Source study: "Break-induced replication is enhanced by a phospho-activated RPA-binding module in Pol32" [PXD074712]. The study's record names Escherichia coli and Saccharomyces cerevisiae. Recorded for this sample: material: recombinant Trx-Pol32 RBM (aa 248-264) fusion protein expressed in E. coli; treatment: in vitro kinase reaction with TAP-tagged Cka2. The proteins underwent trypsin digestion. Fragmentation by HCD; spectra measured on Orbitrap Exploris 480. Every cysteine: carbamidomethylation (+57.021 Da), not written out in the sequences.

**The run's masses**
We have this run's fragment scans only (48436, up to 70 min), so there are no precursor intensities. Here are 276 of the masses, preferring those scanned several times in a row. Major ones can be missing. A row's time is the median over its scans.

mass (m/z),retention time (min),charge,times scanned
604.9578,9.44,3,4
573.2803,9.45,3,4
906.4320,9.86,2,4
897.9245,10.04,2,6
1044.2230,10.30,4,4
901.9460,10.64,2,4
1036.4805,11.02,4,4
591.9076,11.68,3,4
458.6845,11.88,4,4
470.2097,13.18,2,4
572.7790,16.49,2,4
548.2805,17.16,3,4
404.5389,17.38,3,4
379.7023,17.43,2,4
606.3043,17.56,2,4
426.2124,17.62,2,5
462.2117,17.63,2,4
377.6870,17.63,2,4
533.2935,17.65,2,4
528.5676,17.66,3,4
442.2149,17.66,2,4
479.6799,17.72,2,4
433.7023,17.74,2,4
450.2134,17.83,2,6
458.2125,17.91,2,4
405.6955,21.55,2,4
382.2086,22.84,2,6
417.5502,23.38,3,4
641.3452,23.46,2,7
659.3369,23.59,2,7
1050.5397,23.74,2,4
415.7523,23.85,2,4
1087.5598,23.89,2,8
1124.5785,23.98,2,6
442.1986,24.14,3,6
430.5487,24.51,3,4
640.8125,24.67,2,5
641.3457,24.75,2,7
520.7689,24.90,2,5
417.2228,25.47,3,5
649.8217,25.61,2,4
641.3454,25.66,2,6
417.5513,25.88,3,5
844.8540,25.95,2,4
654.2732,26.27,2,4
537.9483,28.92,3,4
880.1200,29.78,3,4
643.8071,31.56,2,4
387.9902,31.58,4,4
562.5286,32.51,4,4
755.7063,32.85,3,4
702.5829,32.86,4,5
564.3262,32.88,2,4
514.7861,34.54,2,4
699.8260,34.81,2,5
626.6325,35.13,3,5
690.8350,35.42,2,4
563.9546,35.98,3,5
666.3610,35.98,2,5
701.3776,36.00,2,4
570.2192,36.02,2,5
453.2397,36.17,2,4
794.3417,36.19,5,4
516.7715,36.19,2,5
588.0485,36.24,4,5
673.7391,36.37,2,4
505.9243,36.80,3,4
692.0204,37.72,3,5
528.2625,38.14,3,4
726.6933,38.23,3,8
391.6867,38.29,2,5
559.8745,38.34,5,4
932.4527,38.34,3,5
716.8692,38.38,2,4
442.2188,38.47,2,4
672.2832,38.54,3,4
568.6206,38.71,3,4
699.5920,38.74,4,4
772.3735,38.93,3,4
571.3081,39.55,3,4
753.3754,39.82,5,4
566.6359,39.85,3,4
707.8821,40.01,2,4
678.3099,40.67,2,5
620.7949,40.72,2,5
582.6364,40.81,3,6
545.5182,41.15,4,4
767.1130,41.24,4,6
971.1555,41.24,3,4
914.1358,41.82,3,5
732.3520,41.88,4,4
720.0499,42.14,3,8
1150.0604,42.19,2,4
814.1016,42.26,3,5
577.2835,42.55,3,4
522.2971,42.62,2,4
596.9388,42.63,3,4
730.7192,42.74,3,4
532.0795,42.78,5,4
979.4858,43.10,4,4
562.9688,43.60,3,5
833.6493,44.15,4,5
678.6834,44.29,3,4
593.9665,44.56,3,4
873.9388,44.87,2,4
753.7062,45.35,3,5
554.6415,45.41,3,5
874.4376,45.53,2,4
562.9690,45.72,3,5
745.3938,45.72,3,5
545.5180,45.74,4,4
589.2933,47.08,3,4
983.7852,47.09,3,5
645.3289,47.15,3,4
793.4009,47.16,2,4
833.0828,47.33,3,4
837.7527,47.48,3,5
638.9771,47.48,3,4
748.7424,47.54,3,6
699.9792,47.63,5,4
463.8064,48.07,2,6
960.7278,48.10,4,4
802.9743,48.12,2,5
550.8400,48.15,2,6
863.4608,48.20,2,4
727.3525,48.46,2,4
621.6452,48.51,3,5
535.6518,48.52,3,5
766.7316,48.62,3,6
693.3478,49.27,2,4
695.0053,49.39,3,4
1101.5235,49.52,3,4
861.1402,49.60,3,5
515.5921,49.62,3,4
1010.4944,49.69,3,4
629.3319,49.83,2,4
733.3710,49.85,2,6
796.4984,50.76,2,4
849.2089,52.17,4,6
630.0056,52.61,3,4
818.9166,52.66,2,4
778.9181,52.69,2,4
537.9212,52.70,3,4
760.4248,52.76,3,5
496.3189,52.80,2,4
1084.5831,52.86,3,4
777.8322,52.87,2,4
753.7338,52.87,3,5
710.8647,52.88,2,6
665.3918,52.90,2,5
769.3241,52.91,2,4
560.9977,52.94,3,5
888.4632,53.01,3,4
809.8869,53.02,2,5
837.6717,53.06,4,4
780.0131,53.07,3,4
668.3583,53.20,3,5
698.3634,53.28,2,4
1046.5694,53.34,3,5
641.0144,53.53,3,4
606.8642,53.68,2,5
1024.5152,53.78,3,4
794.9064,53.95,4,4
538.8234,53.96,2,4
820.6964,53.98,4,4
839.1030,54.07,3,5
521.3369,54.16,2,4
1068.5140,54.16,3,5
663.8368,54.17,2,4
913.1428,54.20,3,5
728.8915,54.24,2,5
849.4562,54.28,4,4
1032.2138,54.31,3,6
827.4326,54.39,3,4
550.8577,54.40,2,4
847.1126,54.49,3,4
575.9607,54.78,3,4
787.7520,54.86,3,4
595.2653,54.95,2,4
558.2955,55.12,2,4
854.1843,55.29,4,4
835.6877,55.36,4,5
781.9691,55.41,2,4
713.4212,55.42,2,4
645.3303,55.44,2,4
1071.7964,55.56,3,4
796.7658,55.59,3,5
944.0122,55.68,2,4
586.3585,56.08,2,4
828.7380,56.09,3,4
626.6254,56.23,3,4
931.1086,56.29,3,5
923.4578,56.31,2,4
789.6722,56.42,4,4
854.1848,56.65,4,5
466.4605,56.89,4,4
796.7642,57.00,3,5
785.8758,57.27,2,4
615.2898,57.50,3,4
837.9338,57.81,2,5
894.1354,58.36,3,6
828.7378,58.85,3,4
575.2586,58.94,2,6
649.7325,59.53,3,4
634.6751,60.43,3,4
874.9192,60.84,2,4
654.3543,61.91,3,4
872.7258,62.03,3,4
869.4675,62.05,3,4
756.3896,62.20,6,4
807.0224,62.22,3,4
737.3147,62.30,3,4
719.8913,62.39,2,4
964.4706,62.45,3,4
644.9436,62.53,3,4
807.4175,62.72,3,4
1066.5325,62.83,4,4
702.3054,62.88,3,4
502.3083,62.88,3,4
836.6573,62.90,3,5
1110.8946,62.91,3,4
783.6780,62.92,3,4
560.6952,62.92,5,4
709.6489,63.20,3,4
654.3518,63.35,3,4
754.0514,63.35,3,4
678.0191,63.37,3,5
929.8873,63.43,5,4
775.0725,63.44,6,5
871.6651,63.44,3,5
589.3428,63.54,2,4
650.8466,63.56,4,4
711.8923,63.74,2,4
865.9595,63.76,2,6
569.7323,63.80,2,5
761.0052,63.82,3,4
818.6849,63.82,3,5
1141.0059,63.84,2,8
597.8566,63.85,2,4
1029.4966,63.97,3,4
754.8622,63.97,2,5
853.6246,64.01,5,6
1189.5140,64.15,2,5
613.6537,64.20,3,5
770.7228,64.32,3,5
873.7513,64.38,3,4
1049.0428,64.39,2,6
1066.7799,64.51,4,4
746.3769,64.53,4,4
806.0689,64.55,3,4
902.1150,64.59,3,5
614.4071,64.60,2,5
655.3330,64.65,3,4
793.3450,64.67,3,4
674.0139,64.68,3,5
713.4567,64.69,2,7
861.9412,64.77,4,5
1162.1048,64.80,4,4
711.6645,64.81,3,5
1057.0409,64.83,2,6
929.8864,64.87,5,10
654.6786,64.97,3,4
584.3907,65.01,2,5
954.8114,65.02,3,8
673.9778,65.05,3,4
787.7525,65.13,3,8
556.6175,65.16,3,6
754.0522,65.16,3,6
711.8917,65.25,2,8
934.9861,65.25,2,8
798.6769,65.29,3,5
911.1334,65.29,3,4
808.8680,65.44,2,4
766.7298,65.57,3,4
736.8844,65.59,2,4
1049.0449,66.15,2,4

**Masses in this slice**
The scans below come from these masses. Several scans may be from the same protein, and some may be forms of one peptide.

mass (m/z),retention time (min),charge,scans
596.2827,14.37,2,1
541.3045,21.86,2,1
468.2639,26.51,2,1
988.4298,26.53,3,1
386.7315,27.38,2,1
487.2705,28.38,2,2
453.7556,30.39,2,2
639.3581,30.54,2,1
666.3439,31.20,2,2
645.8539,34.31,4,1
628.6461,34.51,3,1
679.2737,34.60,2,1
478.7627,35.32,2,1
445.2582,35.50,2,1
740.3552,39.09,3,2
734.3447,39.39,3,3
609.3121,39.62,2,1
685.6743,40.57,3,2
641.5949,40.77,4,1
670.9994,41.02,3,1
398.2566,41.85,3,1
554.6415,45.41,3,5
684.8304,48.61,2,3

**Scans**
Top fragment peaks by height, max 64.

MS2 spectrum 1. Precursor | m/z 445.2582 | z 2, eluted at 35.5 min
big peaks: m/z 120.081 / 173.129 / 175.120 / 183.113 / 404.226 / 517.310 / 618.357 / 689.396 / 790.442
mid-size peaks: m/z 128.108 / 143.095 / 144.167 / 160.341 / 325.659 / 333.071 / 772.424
What each peak is: y7+ = 689.396, y4+ = 404.226, a2+ = 173.129, b2-H2O+ = 183.113, y8+ = 790.442, y6+ = 618.357, y5+ = 517.310, y1+ = 175.120
Possible identities:
* VTATLGTAR | 99%
From: Polyribonucleotide nucleotidyltransferase (pnp, Q8X9M3)

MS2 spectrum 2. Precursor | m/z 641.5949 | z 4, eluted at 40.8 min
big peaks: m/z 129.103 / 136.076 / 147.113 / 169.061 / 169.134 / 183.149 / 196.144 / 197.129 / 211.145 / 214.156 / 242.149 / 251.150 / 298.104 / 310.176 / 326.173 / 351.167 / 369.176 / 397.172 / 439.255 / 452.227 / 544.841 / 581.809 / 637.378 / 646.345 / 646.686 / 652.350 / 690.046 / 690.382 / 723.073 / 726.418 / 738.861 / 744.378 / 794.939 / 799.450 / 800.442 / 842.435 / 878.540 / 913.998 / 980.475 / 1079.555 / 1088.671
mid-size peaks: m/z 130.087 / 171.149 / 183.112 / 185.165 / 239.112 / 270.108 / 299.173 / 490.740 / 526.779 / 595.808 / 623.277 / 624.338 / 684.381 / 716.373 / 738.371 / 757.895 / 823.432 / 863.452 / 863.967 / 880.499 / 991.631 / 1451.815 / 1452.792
What each peak is: y17+++ 13C = 690.382, a4+ = 369.176, y9++ = 544.841, y7+ = 878.540, b4+ = 397.172, y1+ = 147.113, b3+ = 298.104, y17+++ = 690.046, y2+ = 310.176, y9+ = 1088.671, y18+++ = 723.073, imm. Y = 136.076, y13++ = 794.939, y12++ = 726.418, y15++ = 913.998, y1-H2O+ = 129.103, b2+ = 169.061, y16+++ = 652.350, y1-NH3+ = 130.087, y8+ = 991.631, a3+ = 270.108, y12+ = 1451.815
Possible identities:
* [-17.0265]-QGEVVLQTHHPEHPLLQTLLYK | 99%
From: Replication restart protein PriA (priA, P17888)

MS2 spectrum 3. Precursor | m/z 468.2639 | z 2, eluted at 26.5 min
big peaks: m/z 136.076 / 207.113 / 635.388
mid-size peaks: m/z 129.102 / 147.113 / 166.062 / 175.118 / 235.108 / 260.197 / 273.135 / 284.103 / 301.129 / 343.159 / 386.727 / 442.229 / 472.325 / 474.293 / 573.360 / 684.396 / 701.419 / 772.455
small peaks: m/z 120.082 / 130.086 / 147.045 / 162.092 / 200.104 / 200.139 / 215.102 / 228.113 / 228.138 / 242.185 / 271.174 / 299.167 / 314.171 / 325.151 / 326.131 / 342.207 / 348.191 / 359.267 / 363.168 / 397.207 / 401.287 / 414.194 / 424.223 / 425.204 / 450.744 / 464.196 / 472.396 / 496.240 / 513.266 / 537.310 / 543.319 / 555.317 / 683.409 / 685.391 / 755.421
What each peak is: imm. Y = 136.076, a2+ = 207.113, y7+ = 772.455, y6+ = 701.419, b2+ = 235.108, y6-NH3+ = 684.396, y5+ = 573.360, y1+ = 147.113, y4+ = 474.293, y2+ = 260.197, y1-H2O+ = 129.102, int(QVDV) = 442.229, int(QVD) = 343.159, y6-H2O+ = 683.409, y3+ = 359.267, y1-NH3+ = 130.086, int(VDV) = 314.171, int(AQ) = 200.104, y6-H2O++ = 342.207, b3+ = 363.168, int(VD) = 215.102, y2-H2O+ = 242.185
Possible identities:
* YAQVDVIK | 99%
From: Polyribonucleotide nucleotidyltransferase (pnp, Q8X9M3)

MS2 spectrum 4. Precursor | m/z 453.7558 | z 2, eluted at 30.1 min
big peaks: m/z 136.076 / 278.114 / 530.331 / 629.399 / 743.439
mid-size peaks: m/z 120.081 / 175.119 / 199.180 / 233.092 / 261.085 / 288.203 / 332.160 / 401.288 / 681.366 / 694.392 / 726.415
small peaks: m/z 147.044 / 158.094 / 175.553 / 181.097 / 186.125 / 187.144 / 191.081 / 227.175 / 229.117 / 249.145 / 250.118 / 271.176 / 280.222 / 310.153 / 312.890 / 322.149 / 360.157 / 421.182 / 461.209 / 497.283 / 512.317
What each peak is: imm. Y = 136.076, y5+ = 629.399, y4+ = 530.331, y6+ = 743.439, b2+ = 278.114, y3+ = 401.288, y1+ = 175.119, int(LI-CO) = 199.180, y6-NH3+ = 726.415, b2-NH3+ = 261.085, y2+ = 288.203, a2+ = 250.118, int(VE) = 229.117, y4-H2O+ = 512.317, y2-NH3+ = 271.176, b3-NH3+ = 360.157, int(LI) = 227.175, y1-NH3+ = 158.094
Possible identities:
* YNVELIR | 99%
From: Chromosome partition protein MukE (mukE, P22524)

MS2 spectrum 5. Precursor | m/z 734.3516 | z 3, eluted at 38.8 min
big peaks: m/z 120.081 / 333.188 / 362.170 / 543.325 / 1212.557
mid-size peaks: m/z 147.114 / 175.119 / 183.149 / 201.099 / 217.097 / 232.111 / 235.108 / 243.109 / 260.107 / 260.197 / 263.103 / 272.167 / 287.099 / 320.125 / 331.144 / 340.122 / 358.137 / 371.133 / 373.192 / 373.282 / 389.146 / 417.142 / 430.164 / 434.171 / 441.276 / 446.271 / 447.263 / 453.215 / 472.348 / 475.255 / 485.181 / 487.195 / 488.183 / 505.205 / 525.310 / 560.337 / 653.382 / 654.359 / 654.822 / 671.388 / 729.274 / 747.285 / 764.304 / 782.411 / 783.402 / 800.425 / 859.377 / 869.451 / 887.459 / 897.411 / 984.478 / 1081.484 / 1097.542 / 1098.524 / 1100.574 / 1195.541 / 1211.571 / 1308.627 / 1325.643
What each peak is: nothing assigned
Possible identities: none found

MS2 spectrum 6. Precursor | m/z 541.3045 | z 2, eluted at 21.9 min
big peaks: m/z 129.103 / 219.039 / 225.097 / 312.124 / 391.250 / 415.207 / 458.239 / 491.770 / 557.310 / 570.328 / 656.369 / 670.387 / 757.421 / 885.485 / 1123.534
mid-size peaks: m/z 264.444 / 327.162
What each peak is: y7+ = 757.421, y6+ = 656.369, y9++ = 491.770, y5+ = 557.310, y4+ = 458.239, y8+ = 885.485
Possible identities:
* VPQTVVAPDR | 99%
From: Methyltransferase type 11 domain-containing protein (yafS, A0A0H3JFE3)

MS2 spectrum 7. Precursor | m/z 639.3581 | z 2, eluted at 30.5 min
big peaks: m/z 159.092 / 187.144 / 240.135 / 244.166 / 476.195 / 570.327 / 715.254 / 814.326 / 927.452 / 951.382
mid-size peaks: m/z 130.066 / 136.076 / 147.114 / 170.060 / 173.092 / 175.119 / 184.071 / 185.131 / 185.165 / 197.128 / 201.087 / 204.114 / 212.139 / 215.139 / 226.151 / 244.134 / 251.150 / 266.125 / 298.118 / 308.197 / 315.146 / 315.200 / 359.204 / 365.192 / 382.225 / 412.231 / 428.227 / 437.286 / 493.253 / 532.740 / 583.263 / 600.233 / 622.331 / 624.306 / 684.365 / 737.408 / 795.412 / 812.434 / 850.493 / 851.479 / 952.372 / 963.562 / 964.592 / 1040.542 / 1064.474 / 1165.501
What each peak is: imm. W = 159.092, y7+ = 850.493, b2+ = 315.146, y1+ = 175.119, y8+ = 963.562, y6+ = 737.408, b2-NH3+ = 298.118, y3+ = 359.204, b3+ = 428.227
Possible identities:
* WQILLQHPSR | 90%
From: Replication restart protein PriA (priA, P17888)

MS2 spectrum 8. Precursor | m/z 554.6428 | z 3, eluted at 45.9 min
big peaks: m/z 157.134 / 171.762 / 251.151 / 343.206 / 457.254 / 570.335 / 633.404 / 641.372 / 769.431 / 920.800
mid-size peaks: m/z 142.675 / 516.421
What each peak is: b6+ = 633.404, y6+ = 641.372, y5+ = 570.335, y4+ = 457.254, b2+ = 251.151, y3+ = 343.206, y7+ = 769.431
Possible identities:
* LHILGVMEQAINAPR | 99%
From: Polyribonucleotide nucleotidyltransferase (pnp, Q8X9M3)

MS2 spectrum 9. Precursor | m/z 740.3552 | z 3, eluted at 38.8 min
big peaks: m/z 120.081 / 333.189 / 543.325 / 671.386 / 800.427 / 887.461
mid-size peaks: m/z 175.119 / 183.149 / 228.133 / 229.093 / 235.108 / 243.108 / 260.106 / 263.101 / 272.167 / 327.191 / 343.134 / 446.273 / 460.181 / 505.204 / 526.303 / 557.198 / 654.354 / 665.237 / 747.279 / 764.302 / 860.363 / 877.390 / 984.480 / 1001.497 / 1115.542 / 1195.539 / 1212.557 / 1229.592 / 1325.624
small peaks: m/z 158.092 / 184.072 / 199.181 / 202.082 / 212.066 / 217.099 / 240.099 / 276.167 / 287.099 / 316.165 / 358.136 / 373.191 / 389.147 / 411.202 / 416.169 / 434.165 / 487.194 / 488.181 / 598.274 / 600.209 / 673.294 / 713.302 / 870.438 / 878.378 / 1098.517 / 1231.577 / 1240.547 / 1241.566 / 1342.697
What each peak is: y5+ = 543.325, y3+ = 333.189, y8+ = 887.461, imm. F = 120.081, y6+ = 671.386, y7+ = 800.427, b2+ = 263.101, y9+ = 1001.497, y5++ = 272.167, y10+ = 1115.542, b5+ = 505.204, y11-NH3+ = 1212.557, int(NN) = 229.093, y11+ = 1229.592, b7-NH3+ = 747.279, y1+ = 175.119, b7+ = 764.302, b8+ = 877.390, y4+ = 446.273, y6-NH3+ = 654.354, b8-NH3+ = 860.363, a2+ = 235.108, int(CV) = 260.106, int(GNA) = 243.108, y6-H2O++ = 327.191, y5-NH3+ = 526.303, int(NNN) = 343.134, b6+ = 665.237, int(LN) = 228.133, y9-NH3+ = 984.480, y3-NH3+ = 316.165, int(DGNA) = 358.136, b4+ = 434.165, y10-NH3+ = 1098.517, b5-NH3+ = 488.181, int(CVL) = 373.191, int(NS-H2O) = 184.072, b5-H2O+ = 487.194, y2+ = 276.167, y1-NH3+ = 158.092, int(DGN) = 287.099, int(NS) = 202.082, y8-NH3+ = 870.438
Possible identities:
* FDGNACVLLNNNSEQPIGTR | 99%
From: Large ribosomal subunit protein uL14 (rplN, P0ADY5)

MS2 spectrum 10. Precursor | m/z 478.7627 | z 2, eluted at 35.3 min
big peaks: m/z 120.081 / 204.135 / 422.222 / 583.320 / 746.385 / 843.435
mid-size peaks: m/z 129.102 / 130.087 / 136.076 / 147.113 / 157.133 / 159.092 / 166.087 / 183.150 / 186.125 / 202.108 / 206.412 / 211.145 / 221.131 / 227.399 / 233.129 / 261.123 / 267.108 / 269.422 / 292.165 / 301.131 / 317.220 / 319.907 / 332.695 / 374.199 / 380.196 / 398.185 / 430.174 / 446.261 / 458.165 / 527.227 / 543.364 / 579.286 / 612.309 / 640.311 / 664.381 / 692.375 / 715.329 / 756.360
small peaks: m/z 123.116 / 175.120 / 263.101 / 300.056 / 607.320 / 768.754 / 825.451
What each peak is: y7++ = 422.222, y5+ = 583.320, y6+ = 746.385, y7+ = 843.435, y2+ = 204.135, y1-H2O+ = 129.102, int(PY-CO) = 233.129, b5+ = 640.311, imm. Y = 136.076, y4+ = 446.261, y1+ = 147.113, a2+ = 183.150, int(HE) = 267.108, int(PYHE) = 527.227, int(YHE) = 430.174, y3+ = 317.220, y1-NH3+ = 130.087, int(PY) = 261.123, y5++ = 292.165, b2+ = 211.145, int(PYH) = 398.185, int(HEL) = 380.196, y2-H2O+ = 186.125, int(YH) = 301.131
Possible identities:
* LPYHELGK | 99%
From: Pyruvate formate-lyase 1-activating enzyme (pflA, P0A9N6)

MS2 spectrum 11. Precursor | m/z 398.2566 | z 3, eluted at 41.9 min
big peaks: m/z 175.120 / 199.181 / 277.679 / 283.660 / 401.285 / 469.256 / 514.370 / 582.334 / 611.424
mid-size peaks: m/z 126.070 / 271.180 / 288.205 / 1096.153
What each peak is: y3+ = 401.285, y1+ = 175.120, y4+ = 514.370, y5+ = 611.424, b4+ = 469.256, b5+ = 582.334, y2+ = 288.205, y2-NH3+ = 271.180
Possible identities:
* LFHALPILLR | 99%
From: Replication restart protein PriA (priA, P17888)

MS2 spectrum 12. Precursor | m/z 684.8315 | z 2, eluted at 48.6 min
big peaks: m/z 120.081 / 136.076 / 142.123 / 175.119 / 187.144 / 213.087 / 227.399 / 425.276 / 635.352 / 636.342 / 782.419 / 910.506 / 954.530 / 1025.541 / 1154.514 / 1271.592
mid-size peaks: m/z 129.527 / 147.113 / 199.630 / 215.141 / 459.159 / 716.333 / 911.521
What each peak is: y5+ = 635.352, y6+ = 782.419, b2+ = 213.087, y7+ = 910.506, imm. Y = 136.076, imm. F = 120.081, y8+ = 1025.541, y1+ = 175.119, b4+ = 459.159
Possible identities:
* PDMDKFPYTVR | 99%
From: Polyribonucleotide nucleotidyltransferase (pnp, Q8X9M3)

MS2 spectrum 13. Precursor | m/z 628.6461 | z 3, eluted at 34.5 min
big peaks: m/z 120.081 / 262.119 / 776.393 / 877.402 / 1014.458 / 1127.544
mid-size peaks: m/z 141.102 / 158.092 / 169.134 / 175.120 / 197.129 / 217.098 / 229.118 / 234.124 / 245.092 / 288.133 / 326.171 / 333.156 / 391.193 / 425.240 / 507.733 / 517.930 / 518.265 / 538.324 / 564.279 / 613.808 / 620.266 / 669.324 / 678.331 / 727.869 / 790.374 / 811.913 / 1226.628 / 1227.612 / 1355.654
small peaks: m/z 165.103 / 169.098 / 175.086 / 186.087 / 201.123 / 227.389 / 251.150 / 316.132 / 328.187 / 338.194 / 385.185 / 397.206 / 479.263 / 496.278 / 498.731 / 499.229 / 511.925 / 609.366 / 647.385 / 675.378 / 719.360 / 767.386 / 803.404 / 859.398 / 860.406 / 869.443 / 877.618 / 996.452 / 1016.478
What each peak is: imm. F = 120.081, b2+ = 262.119, y8+ = 877.402, y9+ = 1014.458, y14++ = 776.393, y10+ = 1127.544, int(PVE) = 326.171, y7+ = 790.374, int(PV-CO) = 169.134, y13++ = 727.869, y9++ = 507.733, int(PVEV) = 425.240, y15++ = 811.913, b2-NH3+ = 245.092, y3+ = 391.193, y12++ = 678.331, b3+ = 333.156, int(PV) = 197.129, a2+ = 234.124, y5+ = 620.266, y14+++ 13C = 518.265, y11+ = 1226.628, y1+ = 175.120, y12-H2O++ = 669.324, y12+ = 1355.654, y14+++ = 517.930, int(VE) = 229.118, y10++ = 564.279, y11++ = 613.808, int(PVEVL) = 538.324, int(AP-CO) = 141.102, y1-NH3+ = 158.092, int(NA) = 186.087, y16-NH3++ = 860.406, int(AP) = 169.098, y14-H2O++ = 767.386, int(PVEVLH) = 675.378, int(APVE) = 397.206, y9-H2O+ = 996.452, y13-NH3++ = 719.360, int(VEV) = 328.187, b3-NH3+ = 316.132, y9-NH3++ = 499.229, int(LH) = 251.150, y9-H2O++ = 498.731, int(VE-CO) = 201.123, int(EVLH) = 479.263, y8-H2O+ = 859.398, y15-NH3++ = 803.404
Possible identities:
* FNAPVEVLHSGLNDSER | 99%
From: Replication restart protein PriA (priA, P17888)

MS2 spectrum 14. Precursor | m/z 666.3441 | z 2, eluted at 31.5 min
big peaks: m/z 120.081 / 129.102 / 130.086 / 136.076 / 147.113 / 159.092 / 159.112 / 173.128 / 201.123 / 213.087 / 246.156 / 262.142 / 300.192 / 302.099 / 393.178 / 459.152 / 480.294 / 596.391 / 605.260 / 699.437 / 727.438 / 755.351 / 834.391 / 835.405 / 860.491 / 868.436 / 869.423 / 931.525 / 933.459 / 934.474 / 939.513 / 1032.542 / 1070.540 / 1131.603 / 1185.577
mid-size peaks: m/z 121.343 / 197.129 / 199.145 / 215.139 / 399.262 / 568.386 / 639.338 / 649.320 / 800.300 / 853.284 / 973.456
What each peak is: b9+ = 939.513, b7+ = 727.438, y1+ = 147.113, y5+ = 605.260, b6+ = 596.391, y2+ = 262.142, y1-H2O+ = 129.102, a7+ = 699.437, y3+ = 393.178, y1-NH3+ = 130.086, int(PDMD) = 459.152, b11+ = 1185.577, b10+ = 1070.540, b5-NH3+ = 480.294
Possible identities:
* RGVLAVMPDMDK | 90%
From: Polyribonucleotide nucleotidyltransferase (pnp, Q8X9M3)

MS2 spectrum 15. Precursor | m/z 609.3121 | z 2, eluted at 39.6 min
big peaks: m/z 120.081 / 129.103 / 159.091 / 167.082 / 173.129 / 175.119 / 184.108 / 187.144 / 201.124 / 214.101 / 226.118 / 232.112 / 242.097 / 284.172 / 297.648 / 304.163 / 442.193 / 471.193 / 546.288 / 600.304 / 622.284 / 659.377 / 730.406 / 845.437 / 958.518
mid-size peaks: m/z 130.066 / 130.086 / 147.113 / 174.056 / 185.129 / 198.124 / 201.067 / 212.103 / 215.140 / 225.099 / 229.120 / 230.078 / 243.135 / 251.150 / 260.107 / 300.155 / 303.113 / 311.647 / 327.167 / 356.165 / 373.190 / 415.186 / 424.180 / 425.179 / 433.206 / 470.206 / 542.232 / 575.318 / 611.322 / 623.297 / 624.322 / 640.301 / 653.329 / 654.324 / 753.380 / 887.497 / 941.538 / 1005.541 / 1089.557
What each peak is: y7+ = 845.437, y8+ = 958.518, y4+ = 546.288, y6+ = 730.406, y5+ = 659.377, y2+ = 304.163, p-H2O++ = 600.304, y1+ = 175.119, b4-NH3+ = 471.193, a2+ = 232.112, int(LD-CO) = 201.124, b2-H2O+ = 242.097, y3+ = 433.206, int(LD) = 229.120, b4-H2O+ = 470.206, b2+ = 260.107, b5-NH3+ = 542.232, y9+ = 1089.557, int(IE-CO) = 215.140, int(LDA) = 300.155, b3-NH3+ = 356.165, b3+ = 373.190, int(IE) = 243.135, int(AI) = 185.129, y3-H2O+ = 415.186, b6-H2O+ = 654.324
Possible identities:
* QMLDAIIEER | 99%
From: 23S rRNA 5-hydroxycytidine C2501 synthase (rlhA, P76104)

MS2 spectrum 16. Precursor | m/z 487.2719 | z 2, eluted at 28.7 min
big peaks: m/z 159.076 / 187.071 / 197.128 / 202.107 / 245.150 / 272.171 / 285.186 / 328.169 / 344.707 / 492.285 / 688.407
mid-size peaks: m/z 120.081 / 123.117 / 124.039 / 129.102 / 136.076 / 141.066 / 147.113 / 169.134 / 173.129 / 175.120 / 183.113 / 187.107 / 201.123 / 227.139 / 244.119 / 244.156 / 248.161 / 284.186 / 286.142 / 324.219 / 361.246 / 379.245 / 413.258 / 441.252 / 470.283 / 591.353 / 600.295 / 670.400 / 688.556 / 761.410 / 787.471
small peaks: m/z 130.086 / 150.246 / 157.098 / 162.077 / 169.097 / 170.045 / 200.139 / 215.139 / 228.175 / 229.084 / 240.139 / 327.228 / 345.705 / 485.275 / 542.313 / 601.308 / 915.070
What each peak is: b2+ = 187.071, y6+ = 688.407, a2+ = 159.076, int(PVM) = 328.169, y6++ = 344.707, int(VP) = 197.128, y4+ = 492.285, y1-H2O+ = 129.102, int(PVMI) = 441.252, int(VP-CO) = 169.134, y5+ = 591.353, y2+ = 248.161, y3+ = 361.246, y1+ = 147.113, y7+ = 787.471, y6-H2O+ = 670.400, b3+ = 286.142, y1-NH3+ = 130.086, int(IT) = 215.139
Possible identities:
* GEVPVMITK | 99%
From: 23S rRNA 5-hydroxycytidine C2501 synthase (rlhA, P76104)

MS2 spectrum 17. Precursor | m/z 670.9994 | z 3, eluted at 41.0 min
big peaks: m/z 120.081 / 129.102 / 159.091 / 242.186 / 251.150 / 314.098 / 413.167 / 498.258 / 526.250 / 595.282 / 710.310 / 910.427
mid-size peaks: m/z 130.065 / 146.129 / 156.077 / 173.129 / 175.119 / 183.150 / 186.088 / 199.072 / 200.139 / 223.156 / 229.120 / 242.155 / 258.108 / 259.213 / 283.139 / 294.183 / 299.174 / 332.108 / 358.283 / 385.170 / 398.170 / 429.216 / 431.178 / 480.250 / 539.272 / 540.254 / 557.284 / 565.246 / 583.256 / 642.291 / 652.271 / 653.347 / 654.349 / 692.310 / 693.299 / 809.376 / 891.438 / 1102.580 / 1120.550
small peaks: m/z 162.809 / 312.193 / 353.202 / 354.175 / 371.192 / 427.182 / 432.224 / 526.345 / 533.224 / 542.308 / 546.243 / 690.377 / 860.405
What each peak is: y5+ = 710.310, imm. F = 120.081, y4+ = 595.282, y7+ = 910.427, y6+ = 809.376, b8+ = 891.438, int(PGQD) = 398.170, int(PLT-H2O) = 294.183, y1+ = 175.119, b2+ = 200.139, int(PGQ) = 283.139, int(PLT) = 312.193, y3+ = 432.224
Possible identities:
* AKPGQDFFPLTVN[+0.9840]YQER | 99%
From: Polyribonucleotide nucleotidyltransferase (pnp, Q8X9M3)

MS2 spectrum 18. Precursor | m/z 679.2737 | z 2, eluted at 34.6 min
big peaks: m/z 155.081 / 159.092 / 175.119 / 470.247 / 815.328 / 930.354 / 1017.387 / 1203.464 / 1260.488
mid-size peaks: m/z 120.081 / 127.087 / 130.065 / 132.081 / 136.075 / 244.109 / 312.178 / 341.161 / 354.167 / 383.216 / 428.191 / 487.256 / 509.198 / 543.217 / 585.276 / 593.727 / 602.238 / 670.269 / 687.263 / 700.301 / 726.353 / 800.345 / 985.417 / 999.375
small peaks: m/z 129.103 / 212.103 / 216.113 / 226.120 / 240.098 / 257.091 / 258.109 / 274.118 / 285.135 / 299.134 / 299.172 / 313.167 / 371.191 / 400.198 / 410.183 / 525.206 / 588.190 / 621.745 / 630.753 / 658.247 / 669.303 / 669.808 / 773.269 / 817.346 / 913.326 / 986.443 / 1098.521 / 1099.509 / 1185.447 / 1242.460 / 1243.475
What each peak is: y9+ = 1017.387, imm. W = 159.092, y11+ = 1260.488, y8+ = 930.354, b2+ = 155.081, y4+ = 470.247, y7+ = 815.328, y1+ = 175.119, y10+ = 1203.464, y6+ = 700.301, b3+ = 341.161, y5+ = 585.276, a2+ = 127.087, y10-NH3++ = 593.727, int(GW) = 244.109, y9++ = 509.198, p-H2O++ = 670.269, y9-H2O+ = 999.375, b5+ = 543.217, b4+ = 428.191, y2+ = 312.178, y3+ = 383.216, y10++ = 602.238, int(GW-CO) = 216.113, a3+ = 313.167, y11++ = 630.753, b4-H2O+ = 410.183, b6+ = 658.247, b7+ = 773.269, y11-H2O++ = 621.745, b5-H2O+ = 525.206, y8-NH3+ = 913.326, y10-H2O+ = 1185.447, a4+ = 400.198, int(WS) = 274.118
Possible identities:
* PGWSDDDDSAHR | 99%
From: Pyruvate formate-lyase 1-activating enzyme (pflA, P0A9N6)

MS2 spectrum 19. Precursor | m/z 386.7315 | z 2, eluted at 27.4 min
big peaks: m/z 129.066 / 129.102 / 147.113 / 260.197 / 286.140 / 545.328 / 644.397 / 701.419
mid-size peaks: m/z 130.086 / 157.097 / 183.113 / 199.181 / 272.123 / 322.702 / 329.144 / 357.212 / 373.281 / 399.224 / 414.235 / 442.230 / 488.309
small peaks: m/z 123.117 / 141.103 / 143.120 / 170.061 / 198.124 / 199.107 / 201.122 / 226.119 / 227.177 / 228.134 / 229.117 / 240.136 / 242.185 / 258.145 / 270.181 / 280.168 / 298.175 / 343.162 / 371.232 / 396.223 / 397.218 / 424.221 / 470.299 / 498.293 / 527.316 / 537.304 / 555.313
What each peak is: y5+ = 545.328, y7+ = 701.419, y1-H2O+ = 129.102, y2+ = 260.197, y1+ = 147.113, int(GDI) = 286.140, b2+ = 129.066, y6+ = 644.397, y1-NH3+ = 130.086, y3+ = 373.281, int(VGD) = 272.123, int(GV) = 157.097, int(GVGD) = 329.144, int(GDII) = 399.224, y4+ = 488.309, y6++ = 322.702, int(II-CO) = 199.181, y5-H2O+ = 527.316, y2-H2O+ = 242.185, b3+ = 228.134, y4-H2O+ = 470.299, int(DI-CO) = 201.122, int(DI) = 229.117, int(II) = 227.177
Possible identities:
* AGVGDIIK | 99%
From: Large ribosomal subunit protein uL14 (rplN, P0ADY5)

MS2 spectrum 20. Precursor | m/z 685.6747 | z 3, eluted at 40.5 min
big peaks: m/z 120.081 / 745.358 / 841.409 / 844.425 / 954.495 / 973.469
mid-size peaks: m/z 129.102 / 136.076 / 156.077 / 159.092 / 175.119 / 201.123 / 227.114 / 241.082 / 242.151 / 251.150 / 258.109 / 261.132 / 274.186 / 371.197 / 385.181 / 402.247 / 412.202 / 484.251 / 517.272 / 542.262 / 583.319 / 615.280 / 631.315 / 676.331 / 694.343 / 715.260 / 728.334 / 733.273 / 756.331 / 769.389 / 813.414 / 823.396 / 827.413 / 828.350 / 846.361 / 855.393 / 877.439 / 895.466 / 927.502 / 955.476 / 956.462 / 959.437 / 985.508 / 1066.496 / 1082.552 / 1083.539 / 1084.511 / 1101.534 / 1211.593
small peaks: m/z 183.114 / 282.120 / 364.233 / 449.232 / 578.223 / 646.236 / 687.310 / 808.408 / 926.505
What each peak is: y6+ = 745.358, imm. F = 120.081, b7+ = 841.409, y8+ = 973.469, y7+ = 844.425, b8+ = 954.495, y5+ = 631.315, y9+ = 1101.534, b6+ = 694.343, y1+ = 175.119, y3+ = 402.247, y6-NH3+ = 728.334, int(QE) = 258.109, y4+ = 517.272, y9-NH3+ = 1084.511, b9+ = 1082.552, b6-H2O+ = 676.331, y9-H2O++ = 542.262, b10+ = 1211.593, a7+ = 813.414, int(LQ) = 242.151, b7-H2O+ = 823.396, y2+ = 274.186, imm. Y = 136.076, b7-H2O++ = 412.202
Possible identities:
* KVDYSTFLQEVNNDQVR | 99%
From: ATP-dependent zinc metalloprotease FtsH (ftsH, P0AAI3)

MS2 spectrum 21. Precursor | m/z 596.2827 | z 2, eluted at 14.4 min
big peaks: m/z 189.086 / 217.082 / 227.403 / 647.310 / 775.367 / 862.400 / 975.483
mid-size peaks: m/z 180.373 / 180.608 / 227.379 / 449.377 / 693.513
What each peak is: b2+ = 217.082, y7+ = 862.400, y5+ = 647.310, a2+ = 189.086, y6+ = 775.367, y8+ = 975.483
Possible identities:
* SELSQSEQQR | 90%
From: Phage shock protein B (pspB, P0AFN1)

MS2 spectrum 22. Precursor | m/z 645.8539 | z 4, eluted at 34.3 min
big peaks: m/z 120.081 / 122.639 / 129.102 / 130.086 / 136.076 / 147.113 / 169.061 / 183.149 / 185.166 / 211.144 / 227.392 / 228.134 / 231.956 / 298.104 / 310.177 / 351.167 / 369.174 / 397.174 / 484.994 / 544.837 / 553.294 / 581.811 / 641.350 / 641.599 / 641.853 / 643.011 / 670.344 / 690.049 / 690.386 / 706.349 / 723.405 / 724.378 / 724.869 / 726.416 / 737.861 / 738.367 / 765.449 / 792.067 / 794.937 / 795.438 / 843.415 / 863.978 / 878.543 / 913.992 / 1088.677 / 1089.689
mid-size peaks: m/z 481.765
Relative to scan 2, this peptide measures about 17.04 Da heavier. The peaks in common include that scan's y2+, y7+, y9+, y9++, y12++, y13++, y15++ and y17+++.
What each peak is: p-NH3++++ = 641.599, imm. Y = 136.076, p-NH3++++ 13C = 641.853, y7+ = 878.543, y9++ = 544.837, y9+ 13C = 1089.689, b13-NH3++ = 738.367, b4-NH3+ = 397.174, y2+ = 310.177, y1-H2O+ = 129.102, y1+ = 147.113, p-H2O++++ = 641.350, y9+ = 1088.677, b3-NH3+ = 298.104, int(PL-CO) = 183.149, y13++ 13C = 795.438, b15-NH3++ = 843.415, y15++ = 913.992, y6+ = 765.449, y17+++ = 690.049, y12++ = 726.416, b13-H2O++ = 737.861, b2-NH3+ = 169.061, y1-NH3+ = 130.086, int(PL) = 211.144, y13++ = 794.937
Possible identities:
* QGEVVLQTHHPEHPLLQTLLYK | 90%
From: Replication restart protein PriA (priA, P17888)

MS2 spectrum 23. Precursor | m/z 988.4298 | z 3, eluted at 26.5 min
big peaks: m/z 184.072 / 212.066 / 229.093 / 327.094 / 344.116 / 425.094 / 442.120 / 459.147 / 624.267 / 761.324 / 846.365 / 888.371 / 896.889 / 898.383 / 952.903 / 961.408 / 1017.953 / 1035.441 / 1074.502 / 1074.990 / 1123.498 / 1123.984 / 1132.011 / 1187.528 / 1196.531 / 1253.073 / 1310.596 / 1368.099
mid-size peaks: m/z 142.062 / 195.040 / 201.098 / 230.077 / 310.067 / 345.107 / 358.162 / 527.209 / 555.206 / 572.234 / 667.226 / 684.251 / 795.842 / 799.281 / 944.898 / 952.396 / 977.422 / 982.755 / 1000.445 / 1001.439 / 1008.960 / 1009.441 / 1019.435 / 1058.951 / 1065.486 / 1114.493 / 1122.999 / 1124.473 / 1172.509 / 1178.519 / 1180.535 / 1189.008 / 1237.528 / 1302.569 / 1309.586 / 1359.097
What each peak is: b2-H2O+ = 212.066, b3-H2O+ = 327.094, y20-NH3++ = 1124.473, y9+ = 1019.435, b2+ = 230.077, b3+ = 345.107, y24-NH3++ = 1359.097, y9-H2O+ = 1001.439, p-NH3+++ = 982.755
Possible identities:
* NDDLKLTSQQQAQEDDDDEVN[+0.9840]IEDGK | 30%
From: Ribosome biogenesis protein YTM1 (YTM1, Q12024, Saccharomyces cerevisiae), if the peptide is right

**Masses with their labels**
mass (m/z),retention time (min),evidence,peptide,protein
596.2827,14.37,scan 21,SELSQSEQQR,pspB
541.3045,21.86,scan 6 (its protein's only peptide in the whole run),VPQTVVAPDR,yafS (rests on one peptide)
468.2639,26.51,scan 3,YAQVDVIK,pnp
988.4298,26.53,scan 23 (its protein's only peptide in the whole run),NDDLKLTSQQQAQEDDDDEVN[+0.9840]IEDGK (only a guess),"YTM1, if the peptide is right (rests on one peptide)"
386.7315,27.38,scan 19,AGVGDIIK,rplN
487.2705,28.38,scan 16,GEVPVMITK,rlhA
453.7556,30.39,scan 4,YNVELIR,mukE
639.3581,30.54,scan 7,WQILLQHPSR,priA
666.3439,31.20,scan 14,RGVLAVMPDMDK,pnp
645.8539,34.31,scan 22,QGEVVLQTHHPEHPLLQTLLYK,priA
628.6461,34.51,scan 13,FNAPVEVLHSGLNDSER,priA
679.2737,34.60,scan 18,PGWSDDDDSAHR,pflA
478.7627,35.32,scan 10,LPYHELGK,pflA
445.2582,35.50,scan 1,VTATLGTAR,pnp
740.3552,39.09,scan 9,FDGNACVLLNNNSEQPIGTR,rplN
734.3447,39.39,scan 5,unlabelled,-
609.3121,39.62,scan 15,QMLDAIIEER,rlhA
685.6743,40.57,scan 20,KVDYSTFLQEVNNDQVR,ftsH
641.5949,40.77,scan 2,[-17.0265]-QGEVVLQTHHPEHPLLQTLLYK,priA
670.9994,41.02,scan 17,AKPGQDFFPLTVN[+0.9840]YQER,pnp
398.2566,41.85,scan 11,LFHALPILLR,priA
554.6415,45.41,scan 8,LHILGVMEQAINAPR,pnp
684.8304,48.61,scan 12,PDMDKFPYTVR,pnp

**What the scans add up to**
- Scans 1, 3, 8, 12, 14 and 17: 6 peptides of Polyribonucleotide nucleotidyltransferase (pnp, Q8X9M3). These scans cover residues 50-66, 267-274, 352-360, 409-426 and 531-545 of its 711 residues.
- Scans 2, 7, 11, 13 and 22: 4 peptides of Replication restart protein PriA (priA, P17888). These scans cover residues 96-105, 269-285, 591-612 and 689-698 of its 732 residues.
- Scans 9 and 19: 2 peptides of Large ribosomal subunit protein uL14 (rplN, P0ADY5). These scans cover residues 33-40 and 79-98 of its 123 residues.
- Scans 10 and 18: 2 peptides of Pyruvate formate-lyase 1-activating enzyme (pflA, P0A9N6). These scans cover residues 172-183 and 200-207 of its 246 residues.
- Scans 15 and 16: 2 peptides of 23S rRNA 5-hydroxycytidine C2501 synthase (rlhA, P76104). These scans cover residues 260-269 and 562-570 of its 653 residues.